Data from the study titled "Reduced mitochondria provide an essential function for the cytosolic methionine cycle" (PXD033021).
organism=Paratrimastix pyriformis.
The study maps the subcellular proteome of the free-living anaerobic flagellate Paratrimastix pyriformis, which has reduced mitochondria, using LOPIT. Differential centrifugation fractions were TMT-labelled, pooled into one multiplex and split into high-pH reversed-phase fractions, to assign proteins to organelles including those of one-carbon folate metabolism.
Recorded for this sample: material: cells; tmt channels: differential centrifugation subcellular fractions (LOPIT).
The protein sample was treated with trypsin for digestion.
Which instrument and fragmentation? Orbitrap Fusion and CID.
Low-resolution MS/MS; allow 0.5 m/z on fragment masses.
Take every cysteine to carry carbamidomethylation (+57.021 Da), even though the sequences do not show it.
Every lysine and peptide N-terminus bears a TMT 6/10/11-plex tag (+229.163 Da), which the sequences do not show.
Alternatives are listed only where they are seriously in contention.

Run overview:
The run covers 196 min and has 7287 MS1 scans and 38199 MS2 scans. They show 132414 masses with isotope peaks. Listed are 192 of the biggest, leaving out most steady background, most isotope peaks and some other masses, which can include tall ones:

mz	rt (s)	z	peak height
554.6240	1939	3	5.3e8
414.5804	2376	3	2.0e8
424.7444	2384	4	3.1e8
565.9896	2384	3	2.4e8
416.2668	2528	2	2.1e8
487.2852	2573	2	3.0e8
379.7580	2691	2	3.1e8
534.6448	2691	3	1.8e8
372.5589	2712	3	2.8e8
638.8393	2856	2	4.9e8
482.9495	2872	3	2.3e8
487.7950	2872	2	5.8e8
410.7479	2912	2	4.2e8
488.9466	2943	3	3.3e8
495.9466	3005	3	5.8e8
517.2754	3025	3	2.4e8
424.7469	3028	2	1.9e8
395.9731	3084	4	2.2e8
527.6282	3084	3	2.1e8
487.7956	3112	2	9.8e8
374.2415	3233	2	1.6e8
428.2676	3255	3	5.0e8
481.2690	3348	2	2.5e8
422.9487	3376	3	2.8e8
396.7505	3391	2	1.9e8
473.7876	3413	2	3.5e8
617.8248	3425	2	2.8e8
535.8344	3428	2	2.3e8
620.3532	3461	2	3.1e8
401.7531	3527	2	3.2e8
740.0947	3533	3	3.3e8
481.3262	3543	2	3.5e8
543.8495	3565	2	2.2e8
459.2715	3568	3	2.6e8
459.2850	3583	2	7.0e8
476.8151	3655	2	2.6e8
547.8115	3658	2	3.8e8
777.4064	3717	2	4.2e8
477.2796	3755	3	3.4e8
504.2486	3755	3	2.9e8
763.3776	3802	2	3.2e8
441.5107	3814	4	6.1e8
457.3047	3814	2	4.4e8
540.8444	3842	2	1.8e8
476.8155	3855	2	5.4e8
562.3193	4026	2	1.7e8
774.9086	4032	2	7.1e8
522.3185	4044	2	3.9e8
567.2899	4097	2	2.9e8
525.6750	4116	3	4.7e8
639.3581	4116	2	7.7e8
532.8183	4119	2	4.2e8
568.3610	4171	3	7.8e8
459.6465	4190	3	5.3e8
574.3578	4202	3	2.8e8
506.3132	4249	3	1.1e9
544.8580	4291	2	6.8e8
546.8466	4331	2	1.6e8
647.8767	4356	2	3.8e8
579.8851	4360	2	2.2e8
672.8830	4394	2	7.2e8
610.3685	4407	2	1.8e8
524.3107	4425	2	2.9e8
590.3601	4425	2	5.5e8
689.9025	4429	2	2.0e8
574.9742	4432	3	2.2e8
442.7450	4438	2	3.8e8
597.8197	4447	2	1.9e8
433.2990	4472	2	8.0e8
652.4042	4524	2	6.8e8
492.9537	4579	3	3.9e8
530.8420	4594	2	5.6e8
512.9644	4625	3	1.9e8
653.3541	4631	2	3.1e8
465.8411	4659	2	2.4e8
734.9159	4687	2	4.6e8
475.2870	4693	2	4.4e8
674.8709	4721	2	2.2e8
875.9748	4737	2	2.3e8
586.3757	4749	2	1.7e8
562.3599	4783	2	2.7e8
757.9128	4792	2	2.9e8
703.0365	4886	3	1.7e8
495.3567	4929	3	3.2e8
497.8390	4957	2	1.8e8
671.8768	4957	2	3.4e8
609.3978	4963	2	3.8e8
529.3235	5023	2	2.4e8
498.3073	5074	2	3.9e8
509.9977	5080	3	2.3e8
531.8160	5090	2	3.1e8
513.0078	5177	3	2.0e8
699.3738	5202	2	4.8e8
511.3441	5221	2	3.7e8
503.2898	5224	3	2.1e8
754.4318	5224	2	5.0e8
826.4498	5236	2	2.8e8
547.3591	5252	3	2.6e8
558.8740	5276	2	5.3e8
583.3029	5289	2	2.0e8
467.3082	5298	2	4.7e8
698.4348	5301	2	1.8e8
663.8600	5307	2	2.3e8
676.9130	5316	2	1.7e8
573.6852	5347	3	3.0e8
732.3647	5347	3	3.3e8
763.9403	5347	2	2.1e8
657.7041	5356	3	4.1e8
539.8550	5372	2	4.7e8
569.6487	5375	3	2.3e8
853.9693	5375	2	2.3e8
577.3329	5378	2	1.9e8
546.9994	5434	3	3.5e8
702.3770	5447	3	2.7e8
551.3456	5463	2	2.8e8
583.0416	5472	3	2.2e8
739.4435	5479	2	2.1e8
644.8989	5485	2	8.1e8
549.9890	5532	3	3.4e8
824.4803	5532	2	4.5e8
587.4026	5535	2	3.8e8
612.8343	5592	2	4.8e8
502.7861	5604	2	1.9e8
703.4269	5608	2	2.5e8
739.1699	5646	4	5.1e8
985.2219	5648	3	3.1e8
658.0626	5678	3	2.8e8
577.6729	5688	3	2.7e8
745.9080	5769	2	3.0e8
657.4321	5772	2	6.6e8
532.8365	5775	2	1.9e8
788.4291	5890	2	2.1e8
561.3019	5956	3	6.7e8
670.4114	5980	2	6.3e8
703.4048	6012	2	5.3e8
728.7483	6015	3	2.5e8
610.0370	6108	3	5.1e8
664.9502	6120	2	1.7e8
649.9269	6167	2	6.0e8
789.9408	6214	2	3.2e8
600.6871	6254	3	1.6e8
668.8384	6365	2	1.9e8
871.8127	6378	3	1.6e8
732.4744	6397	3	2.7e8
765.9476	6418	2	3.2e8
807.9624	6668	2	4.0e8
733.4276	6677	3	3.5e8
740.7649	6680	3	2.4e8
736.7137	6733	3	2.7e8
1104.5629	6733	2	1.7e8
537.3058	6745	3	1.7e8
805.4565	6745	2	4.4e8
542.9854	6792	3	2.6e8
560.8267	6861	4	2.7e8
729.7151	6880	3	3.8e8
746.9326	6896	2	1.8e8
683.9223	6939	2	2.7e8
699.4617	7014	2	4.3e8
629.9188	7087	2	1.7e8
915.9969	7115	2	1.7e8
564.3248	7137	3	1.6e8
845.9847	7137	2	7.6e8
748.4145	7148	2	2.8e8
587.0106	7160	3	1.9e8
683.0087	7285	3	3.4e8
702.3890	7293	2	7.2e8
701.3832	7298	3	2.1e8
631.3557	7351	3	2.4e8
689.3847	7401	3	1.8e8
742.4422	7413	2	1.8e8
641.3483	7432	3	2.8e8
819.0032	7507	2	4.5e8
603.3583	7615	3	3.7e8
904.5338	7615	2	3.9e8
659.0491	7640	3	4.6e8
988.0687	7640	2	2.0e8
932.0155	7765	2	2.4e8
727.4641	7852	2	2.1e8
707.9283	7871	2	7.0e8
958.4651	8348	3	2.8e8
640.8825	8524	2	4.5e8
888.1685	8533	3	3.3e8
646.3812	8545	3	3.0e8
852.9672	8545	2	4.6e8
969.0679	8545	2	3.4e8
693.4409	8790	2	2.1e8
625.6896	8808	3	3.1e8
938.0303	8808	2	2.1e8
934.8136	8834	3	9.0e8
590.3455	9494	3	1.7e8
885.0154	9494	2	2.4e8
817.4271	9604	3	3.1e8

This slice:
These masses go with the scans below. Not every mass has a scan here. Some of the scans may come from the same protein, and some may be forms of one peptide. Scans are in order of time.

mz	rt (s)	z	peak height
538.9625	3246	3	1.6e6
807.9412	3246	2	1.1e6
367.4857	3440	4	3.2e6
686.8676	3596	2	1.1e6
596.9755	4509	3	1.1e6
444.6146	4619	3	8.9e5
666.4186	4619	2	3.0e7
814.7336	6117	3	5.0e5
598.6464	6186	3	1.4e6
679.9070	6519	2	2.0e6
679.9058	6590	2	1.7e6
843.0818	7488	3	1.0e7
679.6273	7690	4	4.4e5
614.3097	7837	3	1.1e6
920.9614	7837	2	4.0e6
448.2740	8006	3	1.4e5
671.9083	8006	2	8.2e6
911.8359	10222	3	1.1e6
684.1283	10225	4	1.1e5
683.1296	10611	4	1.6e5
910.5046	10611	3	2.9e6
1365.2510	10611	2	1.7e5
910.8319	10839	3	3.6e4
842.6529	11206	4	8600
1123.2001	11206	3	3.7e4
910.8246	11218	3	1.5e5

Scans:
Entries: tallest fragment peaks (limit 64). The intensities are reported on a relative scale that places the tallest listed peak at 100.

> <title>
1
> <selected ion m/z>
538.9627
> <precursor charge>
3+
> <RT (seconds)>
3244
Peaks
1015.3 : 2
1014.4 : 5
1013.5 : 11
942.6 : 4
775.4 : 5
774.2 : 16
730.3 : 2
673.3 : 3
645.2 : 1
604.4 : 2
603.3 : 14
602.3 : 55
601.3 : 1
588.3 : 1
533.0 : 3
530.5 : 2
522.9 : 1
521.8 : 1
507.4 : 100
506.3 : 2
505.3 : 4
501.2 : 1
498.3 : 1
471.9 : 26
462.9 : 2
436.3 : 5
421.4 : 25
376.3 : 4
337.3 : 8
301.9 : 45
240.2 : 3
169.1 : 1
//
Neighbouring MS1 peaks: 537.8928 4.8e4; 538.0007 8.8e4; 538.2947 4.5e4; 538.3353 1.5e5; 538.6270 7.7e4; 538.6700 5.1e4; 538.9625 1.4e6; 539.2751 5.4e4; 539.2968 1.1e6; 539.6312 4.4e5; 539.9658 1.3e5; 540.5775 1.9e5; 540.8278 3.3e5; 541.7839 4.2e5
Proposed peptide: AAESGEPAAPEK, 99%
Ions assigned:
301.9: y3^2
337.3: y4^2
376.3: y1
421.4: y6^2
436.3: b7^2
462.9: b8-H2O^2
471.9: b8^2
505.3: y2
506.3: y2 13C
507.4: b9^2
533.0: precursor-H2O^3
602.3: y3
603.3: y3 13C
673.3: y4
774.2: b6
775.4: b6 13C
942.6: b8
1013.5: b9
1014.4: b9 13C

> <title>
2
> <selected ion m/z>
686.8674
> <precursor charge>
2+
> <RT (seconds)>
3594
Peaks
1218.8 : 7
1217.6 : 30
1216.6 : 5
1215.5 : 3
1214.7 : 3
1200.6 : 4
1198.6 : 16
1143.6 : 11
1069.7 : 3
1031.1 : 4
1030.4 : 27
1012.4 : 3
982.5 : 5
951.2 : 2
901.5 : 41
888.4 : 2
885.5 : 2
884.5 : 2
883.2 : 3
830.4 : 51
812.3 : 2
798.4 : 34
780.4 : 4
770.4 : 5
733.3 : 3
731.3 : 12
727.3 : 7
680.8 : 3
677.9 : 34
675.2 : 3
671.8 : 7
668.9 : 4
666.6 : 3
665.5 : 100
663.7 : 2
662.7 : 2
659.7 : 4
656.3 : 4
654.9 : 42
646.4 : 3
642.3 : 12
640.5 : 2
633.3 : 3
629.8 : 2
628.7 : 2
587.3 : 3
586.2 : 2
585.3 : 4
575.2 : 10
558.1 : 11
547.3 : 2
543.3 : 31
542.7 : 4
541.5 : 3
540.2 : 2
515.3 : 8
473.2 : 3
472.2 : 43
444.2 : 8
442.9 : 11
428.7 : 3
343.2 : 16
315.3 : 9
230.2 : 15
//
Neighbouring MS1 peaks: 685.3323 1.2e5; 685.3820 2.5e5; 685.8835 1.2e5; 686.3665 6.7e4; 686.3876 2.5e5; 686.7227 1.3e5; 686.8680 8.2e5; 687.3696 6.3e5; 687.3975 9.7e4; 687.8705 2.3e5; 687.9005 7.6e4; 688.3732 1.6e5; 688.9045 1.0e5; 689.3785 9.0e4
Proposed peptide: LEAPSAPSSER, 99%
Ions assigned:
315.3: a1
343.2: b1
444.2: a2
472.2: b2
473.2: b2 13C
515.3: a3
543.3: b3
558.1: y5-NH3
575.2: y5
640.5: b4
646.4: y6
677.9: precursor-H2O^2
727.3: b5
733.3: y7
770.4: a6
780.4: b6-H2O
798.4: b6
812.3: y8-H2O
830.4: y8
884.5: y9-NH3
901.5: y9
982.5: b8
1012.4: y10-H2O
1030.4: y10
1069.7: b9
1198.6: b10

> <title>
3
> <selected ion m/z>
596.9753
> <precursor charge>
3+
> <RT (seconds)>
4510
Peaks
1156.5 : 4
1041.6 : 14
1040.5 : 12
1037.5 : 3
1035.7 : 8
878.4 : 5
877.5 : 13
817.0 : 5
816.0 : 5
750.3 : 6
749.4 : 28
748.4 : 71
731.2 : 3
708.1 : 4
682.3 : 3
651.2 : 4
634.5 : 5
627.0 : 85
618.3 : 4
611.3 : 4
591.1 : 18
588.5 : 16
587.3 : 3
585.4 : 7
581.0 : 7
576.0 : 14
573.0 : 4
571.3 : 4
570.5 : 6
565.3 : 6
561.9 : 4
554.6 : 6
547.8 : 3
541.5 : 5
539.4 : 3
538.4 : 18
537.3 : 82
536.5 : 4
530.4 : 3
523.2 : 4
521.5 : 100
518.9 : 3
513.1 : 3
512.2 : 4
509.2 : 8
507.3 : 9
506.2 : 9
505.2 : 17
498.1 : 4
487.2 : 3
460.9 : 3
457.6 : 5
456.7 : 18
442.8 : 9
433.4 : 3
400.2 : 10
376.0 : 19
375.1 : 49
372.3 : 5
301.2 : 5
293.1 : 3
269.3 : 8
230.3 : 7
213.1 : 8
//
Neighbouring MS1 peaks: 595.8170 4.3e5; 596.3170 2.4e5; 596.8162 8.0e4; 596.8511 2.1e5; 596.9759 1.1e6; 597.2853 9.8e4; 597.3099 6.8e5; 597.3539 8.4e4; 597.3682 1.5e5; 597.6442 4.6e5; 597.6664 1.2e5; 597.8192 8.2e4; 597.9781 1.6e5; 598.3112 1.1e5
Proposed peptide: AVHPDYEPEFVTR, 99%
Ions assigned:
269.3: b3^2
301.2: b1
372.3: a2
400.2: b2
456.7: b6^2
505.2: y4-NH3
521.5: b7^2
537.3: b3
538.4: b3 13C
591.1: precursor-H2O^3
627.0: y10^2
651.2: y5
708.1: b10^2
748.4: y6
877.5: y7
878.4: y7 13C
1040.5: y8
1041.6: b7

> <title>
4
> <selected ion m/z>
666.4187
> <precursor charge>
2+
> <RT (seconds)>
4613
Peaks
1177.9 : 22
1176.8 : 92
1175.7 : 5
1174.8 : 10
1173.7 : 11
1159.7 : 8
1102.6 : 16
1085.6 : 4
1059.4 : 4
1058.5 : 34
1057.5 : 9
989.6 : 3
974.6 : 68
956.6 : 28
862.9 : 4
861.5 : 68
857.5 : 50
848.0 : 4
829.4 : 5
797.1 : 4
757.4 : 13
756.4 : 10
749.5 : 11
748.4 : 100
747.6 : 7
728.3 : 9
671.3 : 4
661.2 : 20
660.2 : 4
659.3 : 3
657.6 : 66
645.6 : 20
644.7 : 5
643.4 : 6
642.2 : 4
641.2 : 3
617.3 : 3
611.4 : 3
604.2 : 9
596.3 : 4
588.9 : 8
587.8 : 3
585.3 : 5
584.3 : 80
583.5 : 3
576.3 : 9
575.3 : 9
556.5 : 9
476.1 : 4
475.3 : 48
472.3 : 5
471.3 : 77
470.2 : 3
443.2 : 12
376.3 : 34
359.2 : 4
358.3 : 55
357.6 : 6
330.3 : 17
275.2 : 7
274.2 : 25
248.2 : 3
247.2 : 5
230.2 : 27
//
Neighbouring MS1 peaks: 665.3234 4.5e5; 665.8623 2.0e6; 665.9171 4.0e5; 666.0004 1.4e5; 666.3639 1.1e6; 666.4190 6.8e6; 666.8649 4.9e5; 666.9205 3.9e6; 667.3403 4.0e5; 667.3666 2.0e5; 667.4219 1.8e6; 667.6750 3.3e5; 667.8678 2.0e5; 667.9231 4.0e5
Proposed peptide: QLISGEVK, 99%
Ions assigned:
330.3: a1
358.3: b1
376.3: y1
443.2: a2
471.3: b2
472.3: b2 13C
475.3: y2
476.1: y2 13C
556.5: a3
584.3: b3
585.3: b3 13C
604.2: y3
657.6: precursor-H2O^2
661.2: y4
671.3: b4
728.3: b5
748.4: y5
749.5: y5 13C
829.4: a6
857.5: b6
861.5: y6
956.6: b7
974.6: y7

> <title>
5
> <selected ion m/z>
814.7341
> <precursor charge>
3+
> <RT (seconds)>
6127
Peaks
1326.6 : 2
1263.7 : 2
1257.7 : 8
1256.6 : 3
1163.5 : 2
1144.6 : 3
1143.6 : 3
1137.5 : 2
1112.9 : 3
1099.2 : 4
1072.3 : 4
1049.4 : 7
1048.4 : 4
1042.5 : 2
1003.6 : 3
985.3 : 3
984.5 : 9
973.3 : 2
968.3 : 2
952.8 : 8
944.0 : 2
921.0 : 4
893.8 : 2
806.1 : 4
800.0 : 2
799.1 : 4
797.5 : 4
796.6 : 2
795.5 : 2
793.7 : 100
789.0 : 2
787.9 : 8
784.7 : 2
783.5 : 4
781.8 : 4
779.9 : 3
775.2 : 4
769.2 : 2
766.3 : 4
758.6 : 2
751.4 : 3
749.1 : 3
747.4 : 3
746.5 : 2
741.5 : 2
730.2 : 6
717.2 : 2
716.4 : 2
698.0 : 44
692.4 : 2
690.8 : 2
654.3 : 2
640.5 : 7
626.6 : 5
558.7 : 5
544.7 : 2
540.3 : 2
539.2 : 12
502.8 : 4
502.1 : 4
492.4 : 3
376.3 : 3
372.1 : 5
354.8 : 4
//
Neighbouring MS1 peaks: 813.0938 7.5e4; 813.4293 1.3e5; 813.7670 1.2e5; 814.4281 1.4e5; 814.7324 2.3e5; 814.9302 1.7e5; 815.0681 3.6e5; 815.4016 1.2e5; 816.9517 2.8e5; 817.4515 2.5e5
Proposed peptide: RDFVQQLYDSM[Oxidation]CDYK, 99%
Ions assigned:
376.3: y1
539.2: y2
540.3: y2 13C
640.5: b8^2
654.3: y3
698.0: b9^2
741.5: b10^2
747.4: b4
1003.6: b6
1048.4: y6
1163.5: y7
1326.6: y8

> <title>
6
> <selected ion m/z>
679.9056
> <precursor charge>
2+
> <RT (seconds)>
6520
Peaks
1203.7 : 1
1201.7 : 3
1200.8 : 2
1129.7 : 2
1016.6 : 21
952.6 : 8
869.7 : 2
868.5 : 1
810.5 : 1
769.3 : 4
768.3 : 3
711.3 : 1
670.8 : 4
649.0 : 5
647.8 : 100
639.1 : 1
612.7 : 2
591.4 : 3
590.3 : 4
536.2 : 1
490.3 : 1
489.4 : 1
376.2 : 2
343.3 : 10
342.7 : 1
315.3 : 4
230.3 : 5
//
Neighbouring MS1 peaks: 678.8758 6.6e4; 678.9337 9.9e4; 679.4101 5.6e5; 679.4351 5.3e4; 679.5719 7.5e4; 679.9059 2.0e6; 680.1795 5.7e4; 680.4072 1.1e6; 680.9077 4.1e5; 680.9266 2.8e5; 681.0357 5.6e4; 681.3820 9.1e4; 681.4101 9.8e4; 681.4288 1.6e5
Proposed peptide: LPSALVNM[Oxidation]LR, 90%
Ions assigned:
315.3: a1
343.3: b1
670.8: precursor-H2O^2
711.3: b5
810.5: b6
1016.6: y9

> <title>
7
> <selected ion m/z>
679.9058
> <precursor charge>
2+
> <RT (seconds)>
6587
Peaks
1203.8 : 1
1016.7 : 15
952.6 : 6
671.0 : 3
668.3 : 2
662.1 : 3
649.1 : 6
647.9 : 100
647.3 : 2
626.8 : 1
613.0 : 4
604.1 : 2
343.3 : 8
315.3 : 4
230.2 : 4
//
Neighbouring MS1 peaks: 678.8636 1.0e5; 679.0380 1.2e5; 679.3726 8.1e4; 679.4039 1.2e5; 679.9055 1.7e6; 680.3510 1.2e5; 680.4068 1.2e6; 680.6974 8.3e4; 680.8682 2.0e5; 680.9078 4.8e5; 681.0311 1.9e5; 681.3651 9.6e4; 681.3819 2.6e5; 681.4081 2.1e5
Proposed peptide: LPSALVNM[Oxidation]LR, 60%
Ions assigned:
315.3: a1
343.3: b1
647.9: y5
671.0: precursor-H2O^2
1016.7: y9

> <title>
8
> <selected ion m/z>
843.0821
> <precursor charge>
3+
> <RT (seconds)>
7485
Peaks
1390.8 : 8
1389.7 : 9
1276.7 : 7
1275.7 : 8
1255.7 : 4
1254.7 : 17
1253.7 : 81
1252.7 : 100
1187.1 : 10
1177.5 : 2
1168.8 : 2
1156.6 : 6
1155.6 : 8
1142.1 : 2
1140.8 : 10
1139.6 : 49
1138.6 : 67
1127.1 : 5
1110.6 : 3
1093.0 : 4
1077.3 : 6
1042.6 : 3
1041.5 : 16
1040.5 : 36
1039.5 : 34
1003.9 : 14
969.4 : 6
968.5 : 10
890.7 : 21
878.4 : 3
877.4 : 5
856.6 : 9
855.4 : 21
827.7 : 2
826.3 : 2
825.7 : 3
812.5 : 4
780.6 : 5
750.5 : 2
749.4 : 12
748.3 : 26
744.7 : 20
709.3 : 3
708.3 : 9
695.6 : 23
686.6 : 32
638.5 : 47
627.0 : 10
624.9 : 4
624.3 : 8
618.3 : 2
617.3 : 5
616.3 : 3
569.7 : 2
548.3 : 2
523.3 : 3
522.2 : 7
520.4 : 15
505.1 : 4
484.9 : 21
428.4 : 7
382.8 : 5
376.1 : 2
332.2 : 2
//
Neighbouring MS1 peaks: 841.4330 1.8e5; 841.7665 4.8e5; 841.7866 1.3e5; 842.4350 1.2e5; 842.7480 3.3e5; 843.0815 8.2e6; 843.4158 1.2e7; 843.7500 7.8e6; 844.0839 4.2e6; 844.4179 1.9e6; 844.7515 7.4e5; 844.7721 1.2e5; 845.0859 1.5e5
Against scan 3, the neutral mass is about 738.32 Da heavier. Recurring here: scan 3's y6, y7, y8 and y10^2. Moved by the same mass, divided by the ion's charge: that scan's b1 to 1039.5 (b7 here), b2 to 1138.6 (b8 here), b3 to 1275.7 (b9 here), b3^2 to 638.5 (b9^2 here), b7^2 to 890.7 (b13^2 here).
Proposed peptide: NFGCFLAVHPDYEPEFVTR, 99%
Ions assigned:
484.9: b6^2
522.2: y4
523.3: y4 13C
548.3: b3
627.0: y10^2
638.5: b9^2
686.6: b10^2 or y11-H2O^2
695.6: y11^2
708.3: b4
709.3: b4 13C
744.7: y12^2 or b11^2
748.3: y6
749.4: y6 13C
780.6: y13^2
855.4: b5
877.4: y7
878.4: y7 13C
890.7: b13^2
968.5: b6
969.4: b6 13C
1003.9: b15^2
1039.5: b7
1040.5: y8
1041.5: y8 13C
1110.6: a8
1138.6: b8
1139.6: b8 13C
1155.6: y9
1156.6: y9 13C
1252.7: y10
1253.7: y10 13C
1275.7: b9
1276.7: b9 13C
1389.7: y11
1390.8: y11 13C

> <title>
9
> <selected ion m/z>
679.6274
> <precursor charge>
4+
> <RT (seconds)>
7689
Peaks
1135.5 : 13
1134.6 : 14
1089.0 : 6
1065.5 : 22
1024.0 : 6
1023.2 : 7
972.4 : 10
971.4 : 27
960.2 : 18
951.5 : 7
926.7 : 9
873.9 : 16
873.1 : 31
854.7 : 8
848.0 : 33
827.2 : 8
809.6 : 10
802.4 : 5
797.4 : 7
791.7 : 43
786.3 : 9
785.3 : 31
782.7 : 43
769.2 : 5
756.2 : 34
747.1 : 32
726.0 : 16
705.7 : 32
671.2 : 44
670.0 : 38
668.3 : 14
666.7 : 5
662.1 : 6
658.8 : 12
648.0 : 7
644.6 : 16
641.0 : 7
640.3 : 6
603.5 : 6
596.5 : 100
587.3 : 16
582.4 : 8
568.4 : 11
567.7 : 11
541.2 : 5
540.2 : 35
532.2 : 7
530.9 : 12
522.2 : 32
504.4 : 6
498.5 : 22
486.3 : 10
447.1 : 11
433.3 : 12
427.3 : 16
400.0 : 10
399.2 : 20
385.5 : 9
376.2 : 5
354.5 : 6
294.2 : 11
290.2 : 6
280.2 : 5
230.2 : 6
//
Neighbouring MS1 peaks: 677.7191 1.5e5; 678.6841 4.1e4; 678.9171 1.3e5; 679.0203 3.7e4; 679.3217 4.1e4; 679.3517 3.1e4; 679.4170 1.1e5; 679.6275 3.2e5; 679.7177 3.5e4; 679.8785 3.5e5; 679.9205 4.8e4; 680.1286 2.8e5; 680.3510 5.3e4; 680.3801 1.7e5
Proposed peptide: KPLPPSLFATAYWNMLHDR, 99%
Ions assigned:
290.2: y2
294.2: b1^2
399.2: b3^2
427.3: y3
486.3: y7^2
540.2: y4
541.2: y4 13C
567.7: y8^2
587.3: b1
596.5: b7^2
603.5: y9^2
670.0: b8^2
671.2: y5
705.7: b9^2
747.1: b10-H2O^2
756.2: b10^2
785.3: y6
786.3: y6 13C
791.7: b11^2
797.4: b3
809.6: b17^3
848.0: b18^3
873.1: b12^2
960.2: y16^2
971.4: y7
972.4: y7 13C
1023.2: b14^2
1134.6: y8

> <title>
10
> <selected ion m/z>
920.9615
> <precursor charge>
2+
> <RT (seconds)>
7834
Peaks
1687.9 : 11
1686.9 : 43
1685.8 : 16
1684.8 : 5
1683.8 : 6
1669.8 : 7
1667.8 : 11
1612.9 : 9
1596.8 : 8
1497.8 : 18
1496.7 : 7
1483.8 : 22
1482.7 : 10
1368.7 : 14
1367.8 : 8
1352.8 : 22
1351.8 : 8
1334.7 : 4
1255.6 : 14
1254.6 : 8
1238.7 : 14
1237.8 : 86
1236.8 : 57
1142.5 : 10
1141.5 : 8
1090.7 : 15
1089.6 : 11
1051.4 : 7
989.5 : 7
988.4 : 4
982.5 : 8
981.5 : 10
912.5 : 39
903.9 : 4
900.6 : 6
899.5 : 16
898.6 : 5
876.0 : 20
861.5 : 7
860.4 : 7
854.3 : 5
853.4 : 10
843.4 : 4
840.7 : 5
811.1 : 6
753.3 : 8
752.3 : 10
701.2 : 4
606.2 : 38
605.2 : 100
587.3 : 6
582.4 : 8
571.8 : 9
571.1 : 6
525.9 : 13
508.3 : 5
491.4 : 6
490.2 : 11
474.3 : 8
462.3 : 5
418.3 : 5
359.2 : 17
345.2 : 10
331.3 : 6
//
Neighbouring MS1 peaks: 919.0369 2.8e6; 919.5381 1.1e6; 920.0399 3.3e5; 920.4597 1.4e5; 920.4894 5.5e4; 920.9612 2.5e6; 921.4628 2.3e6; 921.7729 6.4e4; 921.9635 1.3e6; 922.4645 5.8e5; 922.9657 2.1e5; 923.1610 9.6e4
Proposed peptide: EMDFTQCLIEVAR, 99%
Ions assigned:
331.3: a1
345.2: y3
359.2: b1
462.3: a2
474.3: y4
490.2: b2
605.2: b3
606.2: b3 13C
752.3: b4
843.4: y7-NH3
853.4: b5
854.3: b5 13C
860.4: y7
981.5: b6
988.4: y8
1089.6: y9
1141.5: b7
1236.8: y10
1254.6: b8
1334.7: y11-NH3
1351.8: y11
1367.8: b9
1482.7: y12
1496.7: b10

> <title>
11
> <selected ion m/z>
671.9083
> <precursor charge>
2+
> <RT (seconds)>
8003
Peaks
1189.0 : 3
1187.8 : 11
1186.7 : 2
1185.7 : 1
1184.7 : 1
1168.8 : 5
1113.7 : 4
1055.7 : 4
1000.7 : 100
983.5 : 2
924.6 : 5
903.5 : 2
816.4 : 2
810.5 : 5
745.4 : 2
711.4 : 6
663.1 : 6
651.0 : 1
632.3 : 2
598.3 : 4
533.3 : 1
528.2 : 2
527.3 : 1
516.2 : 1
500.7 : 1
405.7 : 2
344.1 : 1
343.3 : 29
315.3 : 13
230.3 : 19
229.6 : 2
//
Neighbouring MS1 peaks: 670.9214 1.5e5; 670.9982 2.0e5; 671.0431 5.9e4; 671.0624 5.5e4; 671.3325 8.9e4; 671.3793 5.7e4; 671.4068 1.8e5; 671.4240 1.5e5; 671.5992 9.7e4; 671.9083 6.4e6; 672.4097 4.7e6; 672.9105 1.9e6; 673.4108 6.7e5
Relative to scan 6, the neutral mass is about 15.99 Da lighter. Shared peaks include that scan's b1, b5 and b6. Moved by the same mass: that scan's y9 to 1000.7.
Proposed peptide: LPSALVNMLR, 99%
Ions assigned:
315.3: a1
343.3: b1
527.3: b3
533.3: y4
598.3: b4
663.1: precursor-H2O^2
711.4: b5
745.4: y6
810.5: b6
903.5: y8
924.6: b7
1000.7: y9
1055.7: b8
1168.8: b9

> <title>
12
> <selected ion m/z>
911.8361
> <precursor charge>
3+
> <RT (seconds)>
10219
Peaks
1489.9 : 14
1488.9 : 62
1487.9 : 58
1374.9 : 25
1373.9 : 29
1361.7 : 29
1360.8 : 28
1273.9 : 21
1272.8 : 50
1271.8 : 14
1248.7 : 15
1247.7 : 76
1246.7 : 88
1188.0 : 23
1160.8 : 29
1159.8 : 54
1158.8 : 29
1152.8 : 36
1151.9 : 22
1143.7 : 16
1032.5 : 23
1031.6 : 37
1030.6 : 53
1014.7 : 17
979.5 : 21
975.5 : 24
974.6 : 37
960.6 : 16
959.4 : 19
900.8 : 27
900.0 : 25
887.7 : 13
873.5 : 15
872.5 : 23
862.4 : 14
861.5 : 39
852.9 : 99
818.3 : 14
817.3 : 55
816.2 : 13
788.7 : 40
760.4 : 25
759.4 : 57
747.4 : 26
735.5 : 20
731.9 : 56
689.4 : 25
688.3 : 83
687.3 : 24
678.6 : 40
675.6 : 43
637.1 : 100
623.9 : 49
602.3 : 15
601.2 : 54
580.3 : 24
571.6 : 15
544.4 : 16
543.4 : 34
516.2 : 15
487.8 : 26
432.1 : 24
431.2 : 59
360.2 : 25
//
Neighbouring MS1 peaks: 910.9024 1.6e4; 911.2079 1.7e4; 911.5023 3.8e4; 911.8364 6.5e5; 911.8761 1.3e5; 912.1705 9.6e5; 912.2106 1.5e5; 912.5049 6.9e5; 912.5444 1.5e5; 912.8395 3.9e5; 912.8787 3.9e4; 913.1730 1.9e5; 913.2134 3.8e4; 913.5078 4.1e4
Proposed peptide: SLIGFNLGQLTNPW[Trp->Kynurenin]SLASGLAANR, 85%
Ions assigned:
360.2: y3
431.2: y4
432.1: y4 13C
487.8: b7^2
543.4: b3
544.4: y5
601.2: y6
602.3: y6 13C
623.9: y12^2
688.3: y7
689.4: y7 13C
735.5: b12-H2O^2
747.4: b5
759.4: y8
760.4: y8 13C
861.5: b6
862.4: b6 13C
872.5: y9
873.5: y9 13C
959.4: y10
974.6: b7
975.5: b7 13C
1014.7: b17-H2O^2 or b8-NH3
1152.8: y22^2
1159.8: b9
1160.8: b9 13C
1188.0: b21^2
1246.7: y12
1247.7: y12 13C
1272.8: b10
1273.9: b10 13C
1360.8: y13
1361.7: y13 13C
1373.9: b11
1374.9: b11 13C
1487.9: b12
1488.9: b12 13C

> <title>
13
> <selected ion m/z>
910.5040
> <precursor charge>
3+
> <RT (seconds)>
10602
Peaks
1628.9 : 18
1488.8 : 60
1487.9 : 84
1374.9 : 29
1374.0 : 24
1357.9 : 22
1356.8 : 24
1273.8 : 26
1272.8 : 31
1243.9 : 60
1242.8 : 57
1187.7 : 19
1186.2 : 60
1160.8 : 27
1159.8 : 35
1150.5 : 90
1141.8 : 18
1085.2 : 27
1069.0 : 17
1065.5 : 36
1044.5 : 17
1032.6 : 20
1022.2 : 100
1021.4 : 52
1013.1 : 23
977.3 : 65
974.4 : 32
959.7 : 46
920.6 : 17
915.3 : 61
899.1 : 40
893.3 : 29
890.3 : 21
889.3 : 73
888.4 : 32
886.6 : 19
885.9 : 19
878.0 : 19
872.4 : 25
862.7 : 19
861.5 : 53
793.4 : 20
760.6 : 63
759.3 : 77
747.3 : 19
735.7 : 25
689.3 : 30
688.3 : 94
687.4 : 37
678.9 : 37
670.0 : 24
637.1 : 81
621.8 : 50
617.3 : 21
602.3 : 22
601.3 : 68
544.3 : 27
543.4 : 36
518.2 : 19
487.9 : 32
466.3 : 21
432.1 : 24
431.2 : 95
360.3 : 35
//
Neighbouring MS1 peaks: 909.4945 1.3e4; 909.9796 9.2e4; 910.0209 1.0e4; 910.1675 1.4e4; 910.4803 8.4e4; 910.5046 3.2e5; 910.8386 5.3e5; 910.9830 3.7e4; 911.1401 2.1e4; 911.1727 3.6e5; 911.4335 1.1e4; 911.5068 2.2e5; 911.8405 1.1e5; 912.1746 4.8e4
Against scan 12, this peptide measures about 4.00 Da lighter. Shared peaks include that scan's b12, y3, y4, y5, y6, y7, y8 and y9. Moved by the same mass, divided by the ion's charge: that scan's y12 to 1242.8, y12^2 to 621.8.
Proposed peptide: SLIGFNLGQLTNPWSLASGLAANR, 99%
Ions assigned:
360.3: y3
431.2: y4
432.1: y4 13C
543.4: b3
544.3: y5
601.3: y6
602.3: y6 13C
621.8: y12^2
670.0: y13-H2O^2
678.9: y13^2
688.3: y7
689.3: y7 13C
747.3: b5
759.3: y8
793.4: b13^2
861.5: b6
872.4: y9
885.9: b14^2
920.6: b15-H2O^2
974.4: b7
1021.4: b17^2
1065.5: y20^2 or b18^2
1150.5: y22^2 or b20^2
1159.8: b9
1160.8: b9 13C
1242.8: y12
1272.8: b10
1273.8: b10 13C
1356.8: y13 or b11-NH3
1487.9: b12
1488.8: b12 13C

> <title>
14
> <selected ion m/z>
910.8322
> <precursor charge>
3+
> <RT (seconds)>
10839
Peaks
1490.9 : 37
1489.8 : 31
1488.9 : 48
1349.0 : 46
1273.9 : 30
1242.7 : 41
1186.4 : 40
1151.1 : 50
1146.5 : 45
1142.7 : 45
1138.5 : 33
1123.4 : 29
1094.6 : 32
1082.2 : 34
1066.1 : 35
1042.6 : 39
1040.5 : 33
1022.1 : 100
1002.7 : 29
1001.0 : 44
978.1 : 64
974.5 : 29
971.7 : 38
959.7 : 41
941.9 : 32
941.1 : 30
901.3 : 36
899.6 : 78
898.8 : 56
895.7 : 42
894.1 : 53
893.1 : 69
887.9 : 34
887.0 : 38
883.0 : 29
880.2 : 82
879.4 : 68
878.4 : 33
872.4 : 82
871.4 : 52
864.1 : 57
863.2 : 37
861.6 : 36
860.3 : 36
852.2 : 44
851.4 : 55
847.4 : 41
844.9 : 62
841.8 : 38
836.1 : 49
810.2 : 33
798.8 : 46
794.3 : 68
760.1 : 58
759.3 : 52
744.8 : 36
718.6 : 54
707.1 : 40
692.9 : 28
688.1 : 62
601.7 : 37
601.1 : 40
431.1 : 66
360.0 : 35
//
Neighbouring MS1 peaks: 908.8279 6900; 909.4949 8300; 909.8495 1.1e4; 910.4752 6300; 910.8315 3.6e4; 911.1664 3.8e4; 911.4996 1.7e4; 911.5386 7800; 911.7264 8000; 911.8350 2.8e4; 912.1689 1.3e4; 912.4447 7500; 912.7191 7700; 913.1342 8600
Against scan 13, this peptide measures about 0.98 Da heavier. The peaks in common include that scan's b7, y3, y4, y8 and y9.
Proposed peptide: SLIGFNLGQ[Deamidated]LTNPWSLASGLAANR, 60% or SLIGFNLGQLTN[Deamidated]PWSLASGLAANR, 30% or SLIGFN[Deamidated]LGQLTNPWSLASGLAANR, 5%
The doubt is over which residue is modified.
Ions assigned under the best match:
360.0: y3
431.1: y4
744.8: b12^2
759.3: y8
872.4: y9
879.4: y17^2
974.5: b7
1022.1: b17^2
1066.1: y20^2
1094.6: y21^2 or b19^2
1151.1: y22^2

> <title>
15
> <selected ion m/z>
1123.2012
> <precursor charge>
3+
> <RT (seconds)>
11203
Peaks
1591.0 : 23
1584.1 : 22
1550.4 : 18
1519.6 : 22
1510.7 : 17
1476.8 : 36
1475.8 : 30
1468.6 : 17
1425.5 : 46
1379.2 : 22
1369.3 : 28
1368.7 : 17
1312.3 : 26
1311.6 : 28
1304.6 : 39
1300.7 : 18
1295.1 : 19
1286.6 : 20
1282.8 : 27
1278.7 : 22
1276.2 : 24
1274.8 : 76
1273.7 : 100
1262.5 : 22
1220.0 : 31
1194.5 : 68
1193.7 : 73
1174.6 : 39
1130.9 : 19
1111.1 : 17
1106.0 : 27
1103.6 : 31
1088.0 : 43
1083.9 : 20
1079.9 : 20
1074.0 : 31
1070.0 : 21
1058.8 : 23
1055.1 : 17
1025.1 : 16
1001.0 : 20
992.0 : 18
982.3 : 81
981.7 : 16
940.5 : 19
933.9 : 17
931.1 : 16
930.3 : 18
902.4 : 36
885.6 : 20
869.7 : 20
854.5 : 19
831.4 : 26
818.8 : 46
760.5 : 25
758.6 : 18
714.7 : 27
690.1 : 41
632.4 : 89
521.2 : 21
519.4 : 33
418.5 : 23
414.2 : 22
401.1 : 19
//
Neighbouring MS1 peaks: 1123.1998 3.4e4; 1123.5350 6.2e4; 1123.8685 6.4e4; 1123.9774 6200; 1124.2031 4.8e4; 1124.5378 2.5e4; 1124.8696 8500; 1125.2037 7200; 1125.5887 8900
Proposed peptide: WDQTWDIVSDDDQELVDM[Oxidation]LGELTSGVR, 90%
Ions assigned:
519.4: y5
632.4: y6
760.5: b4
982.3: b14^2
1088.0: b16^2
1174.6: b7
1193.7: y11
1194.5: y11 13C
1273.7: b8
1274.8: b8 13C
1295.1: b20-H2O^2
1368.7: b21^2
1425.5: b22^2
1475.8: b10 or b23^2
1476.8: y26^2

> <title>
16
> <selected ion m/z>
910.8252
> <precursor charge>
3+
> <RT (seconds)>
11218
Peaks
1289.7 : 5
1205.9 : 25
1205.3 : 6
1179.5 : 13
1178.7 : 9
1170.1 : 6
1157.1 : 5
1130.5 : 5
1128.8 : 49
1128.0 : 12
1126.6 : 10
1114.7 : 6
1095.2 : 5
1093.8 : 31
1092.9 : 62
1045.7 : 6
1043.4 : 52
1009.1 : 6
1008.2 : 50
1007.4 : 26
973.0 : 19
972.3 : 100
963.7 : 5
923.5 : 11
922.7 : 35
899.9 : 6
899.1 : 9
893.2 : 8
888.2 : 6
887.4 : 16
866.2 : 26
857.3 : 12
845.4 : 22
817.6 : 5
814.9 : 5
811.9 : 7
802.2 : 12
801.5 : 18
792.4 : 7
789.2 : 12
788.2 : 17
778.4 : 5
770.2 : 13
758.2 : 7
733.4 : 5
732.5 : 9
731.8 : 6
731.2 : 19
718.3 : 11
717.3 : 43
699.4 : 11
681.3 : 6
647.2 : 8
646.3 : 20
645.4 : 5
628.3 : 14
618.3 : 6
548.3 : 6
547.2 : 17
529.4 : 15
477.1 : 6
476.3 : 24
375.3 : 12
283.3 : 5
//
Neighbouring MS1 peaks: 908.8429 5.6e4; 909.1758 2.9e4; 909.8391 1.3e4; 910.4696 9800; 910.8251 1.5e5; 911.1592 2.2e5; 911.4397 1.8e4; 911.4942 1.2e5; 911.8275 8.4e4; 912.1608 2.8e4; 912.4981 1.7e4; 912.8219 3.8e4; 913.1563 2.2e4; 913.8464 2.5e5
Proposed peptide: N[Deamidated]DGTLPANIYAQLELVAAVATAER, 98%
Ions assigned:
476.3: y4
477.1: y4 13C
547.2: y5
548.3: y5 13C
618.3: b4
628.3: y6-H2O
646.3: y6
647.2: y6 13C
699.4: y7-H2O
717.3: y7
718.3: y7 13C
731.2: b5
770.2: y8-H2O
788.2: y8
792.4: b13-H2O^2
801.5: b13^2
866.2: b14^2
887.4: y9
922.7: b15^2
972.3: b16^2
1007.4: b17^2
1043.4: b18^2
1092.9: b19^2
1126.6: b9
1128.0: b20^2
1178.7: b21^2
1205.3: b22-H2O^2
1289.7: b10

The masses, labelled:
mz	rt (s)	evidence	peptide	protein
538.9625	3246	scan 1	AAESGEPAAPEK	E3 ubiquitin-protein ligase HERC2 (A0ABQ8UH86)
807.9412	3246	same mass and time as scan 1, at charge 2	AAESGEPAAPEK	E3 ubiquitin-protein ligase HERC2 (A0ABQ8UH86)
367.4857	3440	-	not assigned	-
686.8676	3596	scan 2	LEAPSAPSSER	E3 ubiquitin-protein ligase HERC2 (A0ABQ8UH86)
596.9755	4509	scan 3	AVHPDYEPEFVTR	E3 ubiquitin-protein ligase HERC2 (A0ABQ8UH86)
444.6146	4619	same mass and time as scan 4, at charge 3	QLISGEVK	E3 ubiquitin-protein ligase HERC2 (A0ABQ8UH86)
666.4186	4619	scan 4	QLISGEVK	E3 ubiquitin-protein ligase HERC2 (A0ABQ8UH86)
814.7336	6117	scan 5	RDFVQQLYDSM[Oxidation]CDYK	E3 ubiquitin-protein ligase HERC2 (A0ABQ8UH86)
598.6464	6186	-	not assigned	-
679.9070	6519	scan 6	LPSALVNM[Oxidation]LR	E3 ubiquitin-protein ligase HERC2 (A0ABQ8UH86)
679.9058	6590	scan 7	LPSALVNM[Oxidation]LR (uncertain)	E3 ubiquitin-protein ligase HERC2 (A0ABQ8UH86), if the peptide is right
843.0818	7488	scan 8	NFGCFLAVHPDYEPEFVTR	E3 ubiquitin-protein ligase HERC2 (A0ABQ8UH86)
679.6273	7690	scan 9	KPLPPSLFATAYWNMLHDR	E3 ubiquitin-protein ligase HERC2 (A0ABQ8UH86)
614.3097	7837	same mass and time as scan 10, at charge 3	EMDFTQCLIEVAR	E3 ubiquitin-protein ligase HERC2 (A0ABQ8UH86)
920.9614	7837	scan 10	EMDFTQCLIEVAR	E3 ubiquitin-protein ligase HERC2 (A0ABQ8UH86)
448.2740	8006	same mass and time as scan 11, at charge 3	LPSALVNMLR	E3 ubiquitin-protein ligase HERC2 (A0ABQ8UH86)
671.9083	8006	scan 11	LPSALVNMLR	E3 ubiquitin-protein ligase HERC2 (A0ABQ8UH86)
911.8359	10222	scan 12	SLIGFNLGQLTNPW[Trp->Kynurenin]SLASGLAANR	E3 ubiquitin-protein ligase HERC2 (A0ABQ8UH86)
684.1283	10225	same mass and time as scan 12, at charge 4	SLIGFNLGQLTNPW[Trp->Kynurenin]SLASGLAANR	E3 ubiquitin-protein ligase HERC2 (A0ABQ8UH86)
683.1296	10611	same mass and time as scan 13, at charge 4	SLIGFNLGQLTNPWSLASGLAANR	E3 ubiquitin-protein ligase HERC2 (A0ABQ8UH86)
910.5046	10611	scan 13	SLIGFNLGQLTNPWSLASGLAANR	E3 ubiquitin-protein ligase HERC2 (A0ABQ8UH86)
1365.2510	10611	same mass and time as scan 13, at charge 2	SLIGFNLGQLTNPWSLASGLAANR	E3 ubiquitin-protein ligase HERC2 (A0ABQ8UH86)
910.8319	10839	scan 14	SLIGFNLGQ[Deamidated]LTNPWSLASGLAANR (site uncertain)	E3 ubiquitin-protein ligase HERC2 (A0ABQ8UH86)
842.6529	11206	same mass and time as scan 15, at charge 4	WDQTWDIVSDDDQELVDM[Oxidation]LGELTSGVR	E3 ubiquitin-protein ligase HERC2 (A0ABQ8UH86)
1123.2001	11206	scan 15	WDQTWDIVSDDDQELVDM[Oxidation]LGELTSGVR	E3 ubiquitin-protein ligase HERC2 (A0ABQ8UH86)
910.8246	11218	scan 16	N[Deamidated]DGTLPANIYAQLELVAAVATAER	E3 ubiquitin-protein ligase HERC2 (A0ABQ8UH86)

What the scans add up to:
- Scans 1, 2, 3, 4, 5, 6, 8, 9, 10, 11, 12, 13, 14, 15 and 16: 12 peptides of E3 ubiquitin-protein ligase HERC2 (PAPYR_6903, A0ABQ8UH86). These scans cover residues 3241-3267, 3276-3299, 3314-3325, 3338-3350, 3359-3377, 3453-3482, 3488-3502, 3572-3581 and 3734-3765 of its 4214 residues. Scan 7 may belong here too.